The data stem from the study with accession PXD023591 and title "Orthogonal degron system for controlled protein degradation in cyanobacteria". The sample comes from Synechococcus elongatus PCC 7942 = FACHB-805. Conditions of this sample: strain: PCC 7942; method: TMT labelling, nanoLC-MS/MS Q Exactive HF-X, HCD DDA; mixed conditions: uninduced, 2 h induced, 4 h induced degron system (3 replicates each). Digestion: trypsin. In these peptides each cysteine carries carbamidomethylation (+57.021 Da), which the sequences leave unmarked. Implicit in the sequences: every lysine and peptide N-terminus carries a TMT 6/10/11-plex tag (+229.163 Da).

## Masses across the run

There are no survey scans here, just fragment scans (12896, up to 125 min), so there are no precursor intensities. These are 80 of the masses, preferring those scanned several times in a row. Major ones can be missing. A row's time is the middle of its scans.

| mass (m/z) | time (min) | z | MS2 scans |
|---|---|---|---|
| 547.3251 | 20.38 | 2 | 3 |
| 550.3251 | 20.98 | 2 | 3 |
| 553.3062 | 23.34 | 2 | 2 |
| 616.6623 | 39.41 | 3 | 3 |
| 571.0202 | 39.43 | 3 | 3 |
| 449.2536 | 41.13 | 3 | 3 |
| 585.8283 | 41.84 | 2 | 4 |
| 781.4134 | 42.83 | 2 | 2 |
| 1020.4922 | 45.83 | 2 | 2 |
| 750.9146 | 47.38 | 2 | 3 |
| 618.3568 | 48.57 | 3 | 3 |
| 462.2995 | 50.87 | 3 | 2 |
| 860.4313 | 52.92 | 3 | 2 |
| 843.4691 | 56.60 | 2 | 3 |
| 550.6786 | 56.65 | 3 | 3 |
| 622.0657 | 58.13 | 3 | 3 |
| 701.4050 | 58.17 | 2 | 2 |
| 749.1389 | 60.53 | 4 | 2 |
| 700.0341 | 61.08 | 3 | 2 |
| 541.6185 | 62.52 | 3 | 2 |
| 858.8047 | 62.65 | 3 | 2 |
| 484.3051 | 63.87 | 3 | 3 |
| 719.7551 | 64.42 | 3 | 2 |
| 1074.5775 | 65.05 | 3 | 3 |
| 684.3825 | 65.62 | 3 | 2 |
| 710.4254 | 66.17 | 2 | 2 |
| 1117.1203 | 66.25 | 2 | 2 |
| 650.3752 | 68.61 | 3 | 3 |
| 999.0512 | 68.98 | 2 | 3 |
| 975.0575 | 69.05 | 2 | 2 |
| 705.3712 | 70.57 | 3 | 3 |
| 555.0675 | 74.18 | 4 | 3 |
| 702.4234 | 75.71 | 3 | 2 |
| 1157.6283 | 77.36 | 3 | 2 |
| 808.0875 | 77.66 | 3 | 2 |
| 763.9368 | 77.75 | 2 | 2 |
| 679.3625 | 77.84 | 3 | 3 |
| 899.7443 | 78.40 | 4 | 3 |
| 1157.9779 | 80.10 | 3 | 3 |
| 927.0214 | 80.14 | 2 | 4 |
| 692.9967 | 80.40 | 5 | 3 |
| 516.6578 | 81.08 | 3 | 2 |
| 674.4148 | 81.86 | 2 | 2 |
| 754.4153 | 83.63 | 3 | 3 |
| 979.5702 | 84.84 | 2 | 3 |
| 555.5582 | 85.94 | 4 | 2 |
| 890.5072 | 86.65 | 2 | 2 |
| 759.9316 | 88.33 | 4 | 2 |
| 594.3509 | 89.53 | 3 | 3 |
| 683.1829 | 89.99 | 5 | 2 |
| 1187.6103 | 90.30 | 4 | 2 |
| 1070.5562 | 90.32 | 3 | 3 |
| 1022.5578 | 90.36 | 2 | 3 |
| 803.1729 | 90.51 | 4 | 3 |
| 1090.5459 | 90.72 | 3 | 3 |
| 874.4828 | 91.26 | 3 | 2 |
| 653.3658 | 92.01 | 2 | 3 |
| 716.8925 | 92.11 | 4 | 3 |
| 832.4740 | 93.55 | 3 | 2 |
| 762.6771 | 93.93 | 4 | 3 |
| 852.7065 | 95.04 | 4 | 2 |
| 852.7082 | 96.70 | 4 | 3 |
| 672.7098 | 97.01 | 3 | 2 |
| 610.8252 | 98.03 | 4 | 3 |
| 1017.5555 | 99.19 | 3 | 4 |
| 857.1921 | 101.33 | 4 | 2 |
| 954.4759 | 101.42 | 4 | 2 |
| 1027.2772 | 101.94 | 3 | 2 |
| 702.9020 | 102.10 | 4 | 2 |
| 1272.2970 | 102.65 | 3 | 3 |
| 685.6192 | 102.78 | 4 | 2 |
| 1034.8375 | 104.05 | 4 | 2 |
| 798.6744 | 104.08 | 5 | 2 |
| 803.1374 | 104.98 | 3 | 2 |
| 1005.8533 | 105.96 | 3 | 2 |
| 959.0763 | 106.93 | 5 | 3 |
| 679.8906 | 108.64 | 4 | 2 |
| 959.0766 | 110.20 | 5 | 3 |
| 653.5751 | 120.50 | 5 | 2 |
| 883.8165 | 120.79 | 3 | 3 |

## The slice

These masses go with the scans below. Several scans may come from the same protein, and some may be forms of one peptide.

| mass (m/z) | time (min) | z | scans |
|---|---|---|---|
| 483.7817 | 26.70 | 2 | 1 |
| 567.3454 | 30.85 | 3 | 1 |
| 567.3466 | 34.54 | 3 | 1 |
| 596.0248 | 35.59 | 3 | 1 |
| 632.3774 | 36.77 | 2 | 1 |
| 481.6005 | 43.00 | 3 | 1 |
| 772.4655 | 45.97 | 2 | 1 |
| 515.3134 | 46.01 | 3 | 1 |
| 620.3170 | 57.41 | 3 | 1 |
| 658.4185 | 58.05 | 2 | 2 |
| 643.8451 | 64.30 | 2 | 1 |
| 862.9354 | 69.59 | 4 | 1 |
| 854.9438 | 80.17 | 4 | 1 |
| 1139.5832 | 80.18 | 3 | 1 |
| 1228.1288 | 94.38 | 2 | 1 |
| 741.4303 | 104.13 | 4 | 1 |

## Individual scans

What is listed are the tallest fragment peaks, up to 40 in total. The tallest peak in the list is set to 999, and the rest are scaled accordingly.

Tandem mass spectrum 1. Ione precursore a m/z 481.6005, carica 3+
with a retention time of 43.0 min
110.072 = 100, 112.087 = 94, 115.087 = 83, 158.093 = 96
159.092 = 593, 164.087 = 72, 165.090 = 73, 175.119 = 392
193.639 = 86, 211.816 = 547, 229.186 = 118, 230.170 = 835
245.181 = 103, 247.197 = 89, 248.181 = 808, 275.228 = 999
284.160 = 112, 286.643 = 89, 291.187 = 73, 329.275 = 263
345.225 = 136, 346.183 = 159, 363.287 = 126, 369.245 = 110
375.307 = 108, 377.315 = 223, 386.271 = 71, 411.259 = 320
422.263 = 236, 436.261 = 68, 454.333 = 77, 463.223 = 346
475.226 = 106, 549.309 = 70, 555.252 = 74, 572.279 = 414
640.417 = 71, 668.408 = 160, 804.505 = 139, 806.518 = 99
Sequence: RIWWPEGNR
Probability correct: 99%
Protein: Large ribosomal subunit protein bL28 (rpmB, Q31S95)
Annotation:
230.170: intact tag
159.092: Imm-W
572.279: y5
175.119: y1
668.408: b3-NH3
346.183: y3
475.226: y4
158.093: y1-NH3
112.087: Imm-R-NH3
286.643: y5++
193.639: b1++
555.252: y5-NH3
386.271: b1
549.309: b6++
436.261: b4++

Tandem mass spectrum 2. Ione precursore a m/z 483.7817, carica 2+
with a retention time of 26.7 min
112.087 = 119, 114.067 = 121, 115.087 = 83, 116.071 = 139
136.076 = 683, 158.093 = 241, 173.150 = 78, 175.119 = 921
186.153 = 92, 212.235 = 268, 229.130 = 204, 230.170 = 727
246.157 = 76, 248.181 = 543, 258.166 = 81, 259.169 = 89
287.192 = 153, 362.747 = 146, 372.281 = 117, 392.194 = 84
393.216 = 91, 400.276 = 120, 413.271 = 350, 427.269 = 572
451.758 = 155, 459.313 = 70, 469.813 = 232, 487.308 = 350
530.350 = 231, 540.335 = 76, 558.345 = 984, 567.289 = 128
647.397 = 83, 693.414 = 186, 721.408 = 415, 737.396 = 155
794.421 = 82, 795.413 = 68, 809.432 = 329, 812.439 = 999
Sequence: GLSAYAR
Probability correct: 99%
Protein: Large ribosomal subunit protein bL28 (rpmB, Q31S95)
Annotation:
558.345: b4
175.119: y1
230.170: intact tag
136.076: Imm-Y
721.408: b5
487.308: b3
158.093: y1-NH3
530.350: a4
229.130: y2-NH3
693.414: a5
287.192: b1
567.289: y5
400.276: b2
112.087: Imm-R-NH3
372.281: a2
392.194: y3-NH3
540.335: b4-H2O
246.157: y2
459.313: a3

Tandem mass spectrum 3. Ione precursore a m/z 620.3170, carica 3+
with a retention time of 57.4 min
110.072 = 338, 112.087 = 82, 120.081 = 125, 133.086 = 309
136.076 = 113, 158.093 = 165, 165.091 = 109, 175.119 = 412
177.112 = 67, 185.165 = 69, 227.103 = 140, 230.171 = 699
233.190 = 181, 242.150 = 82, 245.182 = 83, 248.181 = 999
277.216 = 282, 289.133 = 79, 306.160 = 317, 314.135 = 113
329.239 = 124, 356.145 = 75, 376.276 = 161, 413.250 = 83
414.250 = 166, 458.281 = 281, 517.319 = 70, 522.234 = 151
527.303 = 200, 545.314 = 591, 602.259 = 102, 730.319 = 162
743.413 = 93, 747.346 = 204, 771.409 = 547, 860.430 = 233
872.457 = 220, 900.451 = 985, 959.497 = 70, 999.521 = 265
Sequence: VESPEEVLQPSEMR
Probability correct: 99%
Protein: Small ribosomal subunit protein bS1 (rpsA, P46228)
Annotation:
900.451: b6
230.171: intact tag
545.314: b3
771.409: b5
175.119: y1
306.160: y2
458.281: b2
999.521: b7
860.430: y7
872.457: a6
747.346: y6
527.303: b3-H2O
158.093: y1-NH3
730.319: y6-NH3
522.234: y4
227.103: internal PE
329.239: b1
314.135: internal ESP
602.259: y5-NH3
743.413: a5
112.087: Imm-R-NH3
242.150: internal LQ
289.133: y2-NH3
356.145: internal PEE
517.319: a3
959.497: y8

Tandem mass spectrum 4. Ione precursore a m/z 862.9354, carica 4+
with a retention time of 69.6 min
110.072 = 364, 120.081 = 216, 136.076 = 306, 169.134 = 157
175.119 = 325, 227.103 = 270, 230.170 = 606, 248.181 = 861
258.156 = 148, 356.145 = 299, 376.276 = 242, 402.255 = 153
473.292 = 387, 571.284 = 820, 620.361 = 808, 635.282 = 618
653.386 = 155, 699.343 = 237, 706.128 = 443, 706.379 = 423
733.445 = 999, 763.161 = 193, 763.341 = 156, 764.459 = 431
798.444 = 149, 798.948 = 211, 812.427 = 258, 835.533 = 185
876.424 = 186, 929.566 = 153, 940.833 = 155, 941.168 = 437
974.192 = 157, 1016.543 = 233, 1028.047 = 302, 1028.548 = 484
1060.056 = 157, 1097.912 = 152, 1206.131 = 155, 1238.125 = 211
Sequence: TAAFLPVQEM(+15.99)SINRVESPEEVLQPSEM(+15.99)R
Probability correct: 90%
Protein: Small ribosomal subunit protein bS1 (rpsA, P46228)
Annotation:
733.445: b5
571.284: y5-CH4SO
620.361: b4
635.282: y5
230.170: intact tag
473.292: b3
175.119: y1
356.145: internal PEE
812.427: y7-CH4SO
699.343: y6-CH4SO
1016.543: b16++
120.081: Imm-F
876.424: y7
1060.056: b17++
763.341: y6
402.255: b2
929.566: b7
258.156: y2-CH4SO

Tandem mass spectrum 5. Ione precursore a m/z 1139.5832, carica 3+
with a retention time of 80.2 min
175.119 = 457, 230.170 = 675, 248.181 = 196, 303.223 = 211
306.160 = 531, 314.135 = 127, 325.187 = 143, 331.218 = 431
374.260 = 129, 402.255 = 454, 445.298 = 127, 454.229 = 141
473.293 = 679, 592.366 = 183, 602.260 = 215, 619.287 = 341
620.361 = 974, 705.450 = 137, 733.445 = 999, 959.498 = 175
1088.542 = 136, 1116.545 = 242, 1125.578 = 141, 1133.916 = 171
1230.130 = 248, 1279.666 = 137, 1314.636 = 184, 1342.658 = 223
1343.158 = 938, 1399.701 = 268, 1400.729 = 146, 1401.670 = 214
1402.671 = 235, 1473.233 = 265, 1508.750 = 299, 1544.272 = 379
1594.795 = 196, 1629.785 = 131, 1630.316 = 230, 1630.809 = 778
Relative to scan 4, this peptide measures about 31.98 Da lighter. Recurring here: scan 4's b2, b3, b4, b5 and y1.
Sequence: TAAFLPVQEMSINRVESPEEVLQPSEMR
Probability correct: 90%
Protein: Small ribosomal subunit protein bS1 (rpsA, P46228)
Annotation:
733.445: b5
620.361: b4
473.293: b3
230.170: intact tag
306.160: y2
175.119: y1
402.255: b2
331.218: b1
619.287: y5
1402.671: y12 13C
1342.658: y23++
602.260: y5-NH3
1401.670: y12
303.223: a1
1314.636: y11
592.366: a4
959.498: y8
1133.916: precursor-NH3+++
325.187: internal PVQ
454.229: internal PVQE
705.450: a5
1088.542: y9
1629.785: y14
374.260: a2
314.135: internal ESP
445.298: a3

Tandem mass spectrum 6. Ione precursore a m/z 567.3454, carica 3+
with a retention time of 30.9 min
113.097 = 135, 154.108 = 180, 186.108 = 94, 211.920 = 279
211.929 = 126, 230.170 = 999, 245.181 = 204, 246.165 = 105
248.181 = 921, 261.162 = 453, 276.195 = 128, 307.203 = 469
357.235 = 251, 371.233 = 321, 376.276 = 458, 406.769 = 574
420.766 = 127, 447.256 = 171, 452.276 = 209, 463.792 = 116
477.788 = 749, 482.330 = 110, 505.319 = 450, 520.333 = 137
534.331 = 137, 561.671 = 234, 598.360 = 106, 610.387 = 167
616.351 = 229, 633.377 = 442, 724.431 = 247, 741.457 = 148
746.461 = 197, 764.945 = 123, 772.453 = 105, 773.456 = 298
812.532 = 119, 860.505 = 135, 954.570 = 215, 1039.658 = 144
Sequence: RLQNVNLQEK
Probability correct: 99%
Protein: Large ribosomal subunit protein bL28 (rpmB, Q31S95)
Annotation:
230.170: intact tag
477.788: b6++
376.276: y1
505.319: y2
633.377: y3
371.233: b4++
724.431: b4-NH3
561.671: precursor-NH3+++
616.351: y3-NH3
954.570: b6
746.461: y4
610.387: b3-NH3
741.457: b4
534.331: b7++
860.505: y5
420.766: b5++
482.330: b2-NH3
598.360: b8++

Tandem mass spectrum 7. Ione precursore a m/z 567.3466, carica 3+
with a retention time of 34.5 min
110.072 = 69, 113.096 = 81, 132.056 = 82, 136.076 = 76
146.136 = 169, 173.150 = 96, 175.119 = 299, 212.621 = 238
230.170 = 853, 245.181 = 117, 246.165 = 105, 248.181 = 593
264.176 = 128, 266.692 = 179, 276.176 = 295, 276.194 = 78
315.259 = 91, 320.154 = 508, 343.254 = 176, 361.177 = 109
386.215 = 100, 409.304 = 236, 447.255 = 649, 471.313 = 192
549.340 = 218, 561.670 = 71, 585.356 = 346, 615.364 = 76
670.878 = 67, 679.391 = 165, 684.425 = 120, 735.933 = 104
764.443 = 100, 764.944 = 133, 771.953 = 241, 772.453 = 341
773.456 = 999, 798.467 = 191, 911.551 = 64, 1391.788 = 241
Sequence: LQNVNLQEKR
Probability correct: 99%
Protein: Large ribosomal subunit protein bL28 (rpmB, Q31S95)
Annotation:
230.170: intact tag
585.356: b3
772.453: y4-NH3
175.119: y1
549.340: y7-H2O++
471.313: b2
798.467: b5
266.692: y2++
343.254: b1
679.391: y9++
684.425: b4
315.259: a1
615.364: y8++
561.670: precursor-NH3+++
670.878: y9-NH3++
911.551: b6

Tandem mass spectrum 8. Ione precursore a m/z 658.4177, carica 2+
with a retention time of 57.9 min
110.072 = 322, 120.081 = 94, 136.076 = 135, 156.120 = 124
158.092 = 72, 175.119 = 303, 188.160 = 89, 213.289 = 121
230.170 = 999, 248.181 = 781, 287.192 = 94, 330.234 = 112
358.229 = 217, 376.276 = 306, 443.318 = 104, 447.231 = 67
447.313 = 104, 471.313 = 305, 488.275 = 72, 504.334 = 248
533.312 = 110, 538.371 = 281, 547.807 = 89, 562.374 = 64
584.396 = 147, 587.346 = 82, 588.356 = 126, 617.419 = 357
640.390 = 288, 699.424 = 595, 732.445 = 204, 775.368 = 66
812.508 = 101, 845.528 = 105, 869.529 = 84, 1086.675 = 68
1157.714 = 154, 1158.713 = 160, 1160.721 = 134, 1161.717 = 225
Sequence: GALIDIGAK
Probability correct: 99%
Protein: Small ribosomal subunit protein bS1 (rpsA, P46228)
Annotation:
230.170: intact tag
699.424: b5
617.419: y4
376.276: y1
471.313: b3
504.334: y3
358.229: b2
732.445: y5
584.396: b4
330.234: a2
845.528: y6
447.313: y2
443.318: a3
812.508: b6
287.192: b1
869.529: b7

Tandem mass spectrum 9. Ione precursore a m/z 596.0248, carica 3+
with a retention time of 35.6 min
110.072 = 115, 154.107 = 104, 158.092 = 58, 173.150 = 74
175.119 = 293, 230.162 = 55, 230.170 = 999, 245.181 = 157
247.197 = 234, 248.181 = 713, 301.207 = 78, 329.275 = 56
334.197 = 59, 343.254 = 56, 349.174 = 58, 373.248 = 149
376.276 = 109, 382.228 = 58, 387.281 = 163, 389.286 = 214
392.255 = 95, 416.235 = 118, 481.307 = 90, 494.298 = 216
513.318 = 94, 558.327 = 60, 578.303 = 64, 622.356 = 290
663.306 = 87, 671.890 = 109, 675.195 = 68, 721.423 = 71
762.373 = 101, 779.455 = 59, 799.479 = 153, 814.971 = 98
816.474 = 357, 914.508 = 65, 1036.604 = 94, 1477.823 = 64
Sequence: ADKVDQQVVAVR
Probability correct: 99%
Protein: Uncharacterized protein (Synpcc7942_2605, Q31JY4)
Annotation:
230.170: intact tag
175.119: y1
622.356: b7++
494.298: b5++
799.479: y7
416.235: b2
671.890: b8++
301.207: b1
721.423: b9++
914.508: y8
558.327: b6++
158.092: y1-NH3

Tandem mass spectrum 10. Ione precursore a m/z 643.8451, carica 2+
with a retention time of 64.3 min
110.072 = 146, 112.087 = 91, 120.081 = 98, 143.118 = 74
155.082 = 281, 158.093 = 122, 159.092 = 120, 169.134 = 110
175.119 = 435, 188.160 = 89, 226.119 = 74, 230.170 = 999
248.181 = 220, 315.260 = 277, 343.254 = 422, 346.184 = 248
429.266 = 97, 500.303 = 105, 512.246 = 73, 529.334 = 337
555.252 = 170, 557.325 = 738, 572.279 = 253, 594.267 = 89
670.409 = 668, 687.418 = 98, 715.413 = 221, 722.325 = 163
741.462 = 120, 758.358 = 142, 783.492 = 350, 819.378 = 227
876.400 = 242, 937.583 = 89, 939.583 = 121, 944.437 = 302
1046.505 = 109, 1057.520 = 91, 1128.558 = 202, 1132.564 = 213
Against scan 1, this peptide measures about 156.10 Da lighter. Shared peaks include that scan's y1, y3 and y5.
Sequence: IWWPEGNR
Probability correct: 99%
Protein: Large ribosomal subunit protein bL28 (rpmB, Q31S95)
Annotation:
230.170: intact tag
175.119: y1
343.254: b1
529.334: b2
944.437: y7
315.260: a1
572.279: y5
346.184: y3
715.413: b3
555.252: y5-NH3
758.358: y6
158.093: y1-NH3
159.092: Imm-W
687.418: a3
112.087: Imm-R-NH3
Likely interfering peptide: AGAAGILVGIGPGAACTSR, 3+, precursor 643.36. Ions: b3 429.266, b4 500.303, b5 557.325, y5 594.267, b6 670.409, y7 722.325, b7 783.492, y8 819.378, y9 876.400, b9 939.583, y11 1046.505

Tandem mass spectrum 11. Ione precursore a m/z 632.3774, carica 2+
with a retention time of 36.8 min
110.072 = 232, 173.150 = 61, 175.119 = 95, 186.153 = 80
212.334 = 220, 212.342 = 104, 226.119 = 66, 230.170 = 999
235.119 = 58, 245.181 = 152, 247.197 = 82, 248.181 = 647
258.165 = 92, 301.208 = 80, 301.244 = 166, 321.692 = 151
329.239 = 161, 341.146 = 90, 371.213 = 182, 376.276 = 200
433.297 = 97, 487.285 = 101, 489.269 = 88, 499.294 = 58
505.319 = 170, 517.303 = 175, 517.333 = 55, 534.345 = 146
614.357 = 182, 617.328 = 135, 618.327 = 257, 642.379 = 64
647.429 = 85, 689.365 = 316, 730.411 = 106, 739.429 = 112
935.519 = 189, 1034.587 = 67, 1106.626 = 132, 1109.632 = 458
Sequence: VCQLTGK
Probability correct: 99%
Protein: Large ribosomal subunit protein bL28 (rpmB, Q31S95)
Annotation:
230.170: intact tag
376.276: y1
935.519: y6
301.244: a1
329.239: b1
534.345: y3
617.328: b3
730.411: b4
433.297: y2
489.269: b2
647.429: y4
Likely interfering peptide: AWMAPQDQPHEK, 3+, precursor 632.67. Ions: b2 487.285, y2 505.319, b3 618.327, y3 642.379, b4 689.365, y4 739.429

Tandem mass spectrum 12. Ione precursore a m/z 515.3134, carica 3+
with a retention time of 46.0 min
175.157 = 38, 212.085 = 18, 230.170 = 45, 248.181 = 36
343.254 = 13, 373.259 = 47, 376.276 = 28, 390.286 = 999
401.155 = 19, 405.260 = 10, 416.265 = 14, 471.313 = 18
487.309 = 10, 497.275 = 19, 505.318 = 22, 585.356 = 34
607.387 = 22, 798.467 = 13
Compared with scan 6, this peptide measures about 156.10 Da lighter. Recurring here: that scan's y1 and y2. Shifted by that mass: scan 6's b4 to 585.356 (b3 here), b6 to 798.467 (b5 here).
Sequence: LQNVNLQEK
Probability correct: 90%
Protein: Large ribosomal subunit protein bL28 (rpmB, Q31S95)
Annotation:
230.170: intact tag
585.356: b3
376.276: y1
505.318: y2
471.313: b2
798.467: b5
343.254: b1
487.309: y2-H2O

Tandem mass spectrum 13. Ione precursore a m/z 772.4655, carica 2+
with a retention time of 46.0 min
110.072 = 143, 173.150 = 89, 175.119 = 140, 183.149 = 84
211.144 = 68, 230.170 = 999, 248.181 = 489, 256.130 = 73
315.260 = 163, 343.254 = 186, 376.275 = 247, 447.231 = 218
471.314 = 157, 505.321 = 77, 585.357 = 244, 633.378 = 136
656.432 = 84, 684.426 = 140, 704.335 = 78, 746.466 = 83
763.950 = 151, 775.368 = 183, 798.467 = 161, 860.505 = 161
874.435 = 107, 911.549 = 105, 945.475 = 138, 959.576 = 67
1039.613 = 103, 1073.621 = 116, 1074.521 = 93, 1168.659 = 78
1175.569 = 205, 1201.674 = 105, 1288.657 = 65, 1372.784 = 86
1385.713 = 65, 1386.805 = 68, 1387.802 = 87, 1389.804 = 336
The same neutral mass as scan 12, at another charge and at about the same time. The peaks in common include that scan's b1, b2, b3, b5, y1 and y2.
Sequence: LQNVNLQEK
Probability correct: 99%
Protein: Large ribosomal subunit protein bL28 (rpmB, Q31S95)
Annotation:
230.170: intact tag
376.275: y1
585.357: b3
343.254: b1
315.260: a1
860.505: y5
798.467: b5
471.314: b2
763.950: precursor-NH3++
684.426: b4
633.378: y3
1073.621: y7
911.549: b6
1201.674: y8
1039.613: b7
656.432: a4
746.466: y4
1168.659: b8
505.321: y2
959.576: y6

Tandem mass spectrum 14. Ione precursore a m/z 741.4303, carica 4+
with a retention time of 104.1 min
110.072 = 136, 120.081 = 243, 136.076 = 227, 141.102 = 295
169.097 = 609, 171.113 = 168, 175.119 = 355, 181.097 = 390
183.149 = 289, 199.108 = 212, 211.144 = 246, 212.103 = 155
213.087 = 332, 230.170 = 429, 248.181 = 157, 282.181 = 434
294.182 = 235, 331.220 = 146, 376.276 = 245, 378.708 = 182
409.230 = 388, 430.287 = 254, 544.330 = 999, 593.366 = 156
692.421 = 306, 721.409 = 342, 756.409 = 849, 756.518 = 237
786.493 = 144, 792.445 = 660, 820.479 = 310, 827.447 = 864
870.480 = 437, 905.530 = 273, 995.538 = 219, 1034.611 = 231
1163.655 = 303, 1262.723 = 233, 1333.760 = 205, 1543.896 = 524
Sequence: TVNPDAPALPTLPLAVETIQGLLPHR
Probability correct: 99%
Protein: 3-hydroxyacyl-[acyl-carrier-protein] dehydratase FabZ (fabZ, Q31PQ9)
Annotation:
544.330: b3
827.447: b6
756.409: b5
169.097: internal AP
1543.896: y14
282.181: internal PAL
230.170: intact tag
181.097: internal PT-H2O
409.230: y3
175.119: y1
213.087: internal PD
820.479: y7
692.421: y6
1163.655: y10
141.102: internal AP-CO
183.149: internal LP-CO
430.287: b2
211.144: internal LP
1262.723: y11
1034.611: y9
995.538: b8
199.108: internal PT
1333.760: y12
171.113: internal AV
593.366: internal PALPTL
212.103: internal NP
331.220: b1
110.072: Imm-H
Likely interfering peptide: VSFSAAIMQMGGQVLDLNPNVTQVGR, 4+, precursor 741.15. Ions: b5 721.409, b6 792.445, y8 870.480, b7 905.530

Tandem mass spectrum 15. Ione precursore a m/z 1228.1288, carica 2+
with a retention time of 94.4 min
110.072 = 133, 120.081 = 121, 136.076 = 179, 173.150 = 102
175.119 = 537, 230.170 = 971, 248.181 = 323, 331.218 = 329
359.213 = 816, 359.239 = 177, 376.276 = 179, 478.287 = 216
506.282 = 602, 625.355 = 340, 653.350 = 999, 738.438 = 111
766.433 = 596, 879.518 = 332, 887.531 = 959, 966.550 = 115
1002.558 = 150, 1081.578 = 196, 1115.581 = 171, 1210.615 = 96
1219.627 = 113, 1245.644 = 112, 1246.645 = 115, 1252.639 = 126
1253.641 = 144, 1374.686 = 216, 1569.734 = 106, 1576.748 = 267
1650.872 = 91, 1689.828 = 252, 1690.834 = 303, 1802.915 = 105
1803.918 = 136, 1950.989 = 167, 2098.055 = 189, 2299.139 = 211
Sequence: EFFILSDENEDGQLTLSIR
Probability correct: 99%
Protein: Small ribosomal subunit protein bS1 (rpsA, P46228)
Annotation:
653.350: b3
230.170: intact tag
887.531: y8
359.213: b1
506.282: b2
766.433: b4
175.119: y1
625.355: a3
879.518: b5
331.218: a1
1690.834: y15 13C
1576.748: y14
1689.828: y15
1374.686: y12
478.287: a2
1081.578: b7
1002.558: y9
1803.918: y16 13C
120.081: Imm-F
966.550: b6
1246.645: y11 13C
1219.627: precursor-NH3++
1245.644: y11
738.438: a4
1802.915: y16
1210.615: b8

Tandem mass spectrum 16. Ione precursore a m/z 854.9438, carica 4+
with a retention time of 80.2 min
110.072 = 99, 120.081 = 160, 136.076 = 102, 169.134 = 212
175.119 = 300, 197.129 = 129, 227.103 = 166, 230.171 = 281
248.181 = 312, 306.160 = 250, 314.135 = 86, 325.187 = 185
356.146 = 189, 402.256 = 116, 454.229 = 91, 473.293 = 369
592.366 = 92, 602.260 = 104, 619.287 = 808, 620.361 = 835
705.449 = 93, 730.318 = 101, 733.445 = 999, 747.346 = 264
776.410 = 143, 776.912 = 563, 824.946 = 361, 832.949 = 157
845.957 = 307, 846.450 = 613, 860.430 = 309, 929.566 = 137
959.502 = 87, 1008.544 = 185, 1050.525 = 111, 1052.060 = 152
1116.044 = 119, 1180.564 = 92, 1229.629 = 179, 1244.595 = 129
Same neutral mass as scan 5, at another charge and at about the same time. Shared peaks include that scan's b2, b3, b4, b5, y1, y2, y5 and y8.
Sequence: TAAFLPVQEMSINRVESPEEVLQPSEMR
Probability correct: 99%
Protein: Small ribosomal subunit protein bS1 (rpsA, P46228)
Annotation:
733.445: b5
620.361: b4
619.287: y5
473.293: b3
860.430: y7
175.119: y1
230.171: intact tag
747.346: y6
306.160: y2
169.134: internal PV-CO
356.146: internal PEE
325.187: internal PVQ
1008.544: b16++
1229.629: b20++
227.103: internal PE
120.081: Imm-F
1052.060: b17++
929.566: b7
1244.595: y21++
197.129: internal PV
1116.044: y19++
402.256: b2
1050.525: y18++
602.260: y5-NH3
730.318: y6-NH3
705.449: a5
592.366: a4
1180.564: y20++
454.229: internal PVQE
959.502: y8
314.135: internal ESP

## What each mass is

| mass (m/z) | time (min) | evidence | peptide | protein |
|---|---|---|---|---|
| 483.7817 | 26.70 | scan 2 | GLSAYAR | rpmB |
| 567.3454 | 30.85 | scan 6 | RLQNVNLQEK | rpmB |
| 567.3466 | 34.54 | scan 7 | LQNVNLQEKR | rpmB |
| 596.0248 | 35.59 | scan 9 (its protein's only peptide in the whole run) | ADKVDQQVVAVR | Uncharacterized protein (Q31JY4) (rests on one peptide) |
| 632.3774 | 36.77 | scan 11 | VCQLTGK | rpmB |
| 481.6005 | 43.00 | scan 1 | RIWWPEGNR | rpmB |
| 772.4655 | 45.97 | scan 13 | LQNVNLQEK | rpmB |
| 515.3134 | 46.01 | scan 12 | LQNVNLQEK | rpmB |
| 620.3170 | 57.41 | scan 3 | VESPEEVLQPSEMR | rpsA |
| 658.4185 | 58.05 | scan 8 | GALIDIGAK | rpsA |
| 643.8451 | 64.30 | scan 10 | IWWPEGNR | rpmB |
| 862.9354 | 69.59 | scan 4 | TAAFLPVQEM(+15.99)SINRVESPEEVLQPSEM(+15.99)R | rpsA |
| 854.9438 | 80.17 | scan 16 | TAAFLPVQEMSINRVESPEEVLQPSEMR | rpsA |
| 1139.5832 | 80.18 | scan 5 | TAAFLPVQEMSINRVESPEEVLQPSEMR | rpsA |
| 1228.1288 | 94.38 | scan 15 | EFFILSDENEDGQLTLSIR | rpsA |
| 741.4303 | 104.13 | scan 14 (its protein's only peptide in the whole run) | TVNPDAPALPTLPLAVETIQGLLPHR | fabZ (rests on one peptide) |

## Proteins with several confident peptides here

- Scans 1, 2, 6, 7, 10, 11, 12 and 13: 7 peptides of Large ribosomal subunit protein bL28 (rpmB, Q31S95). These scans cover residues 4-10, 27-45 and 63-69 of its 78 residues.
- Scans 3, 4, 5, 8, 15 and 16: 4 peptides of Small ribosomal subunit protein bS1 (rpsA, P46228). These scans cover residues 46-101 of its 307 residues.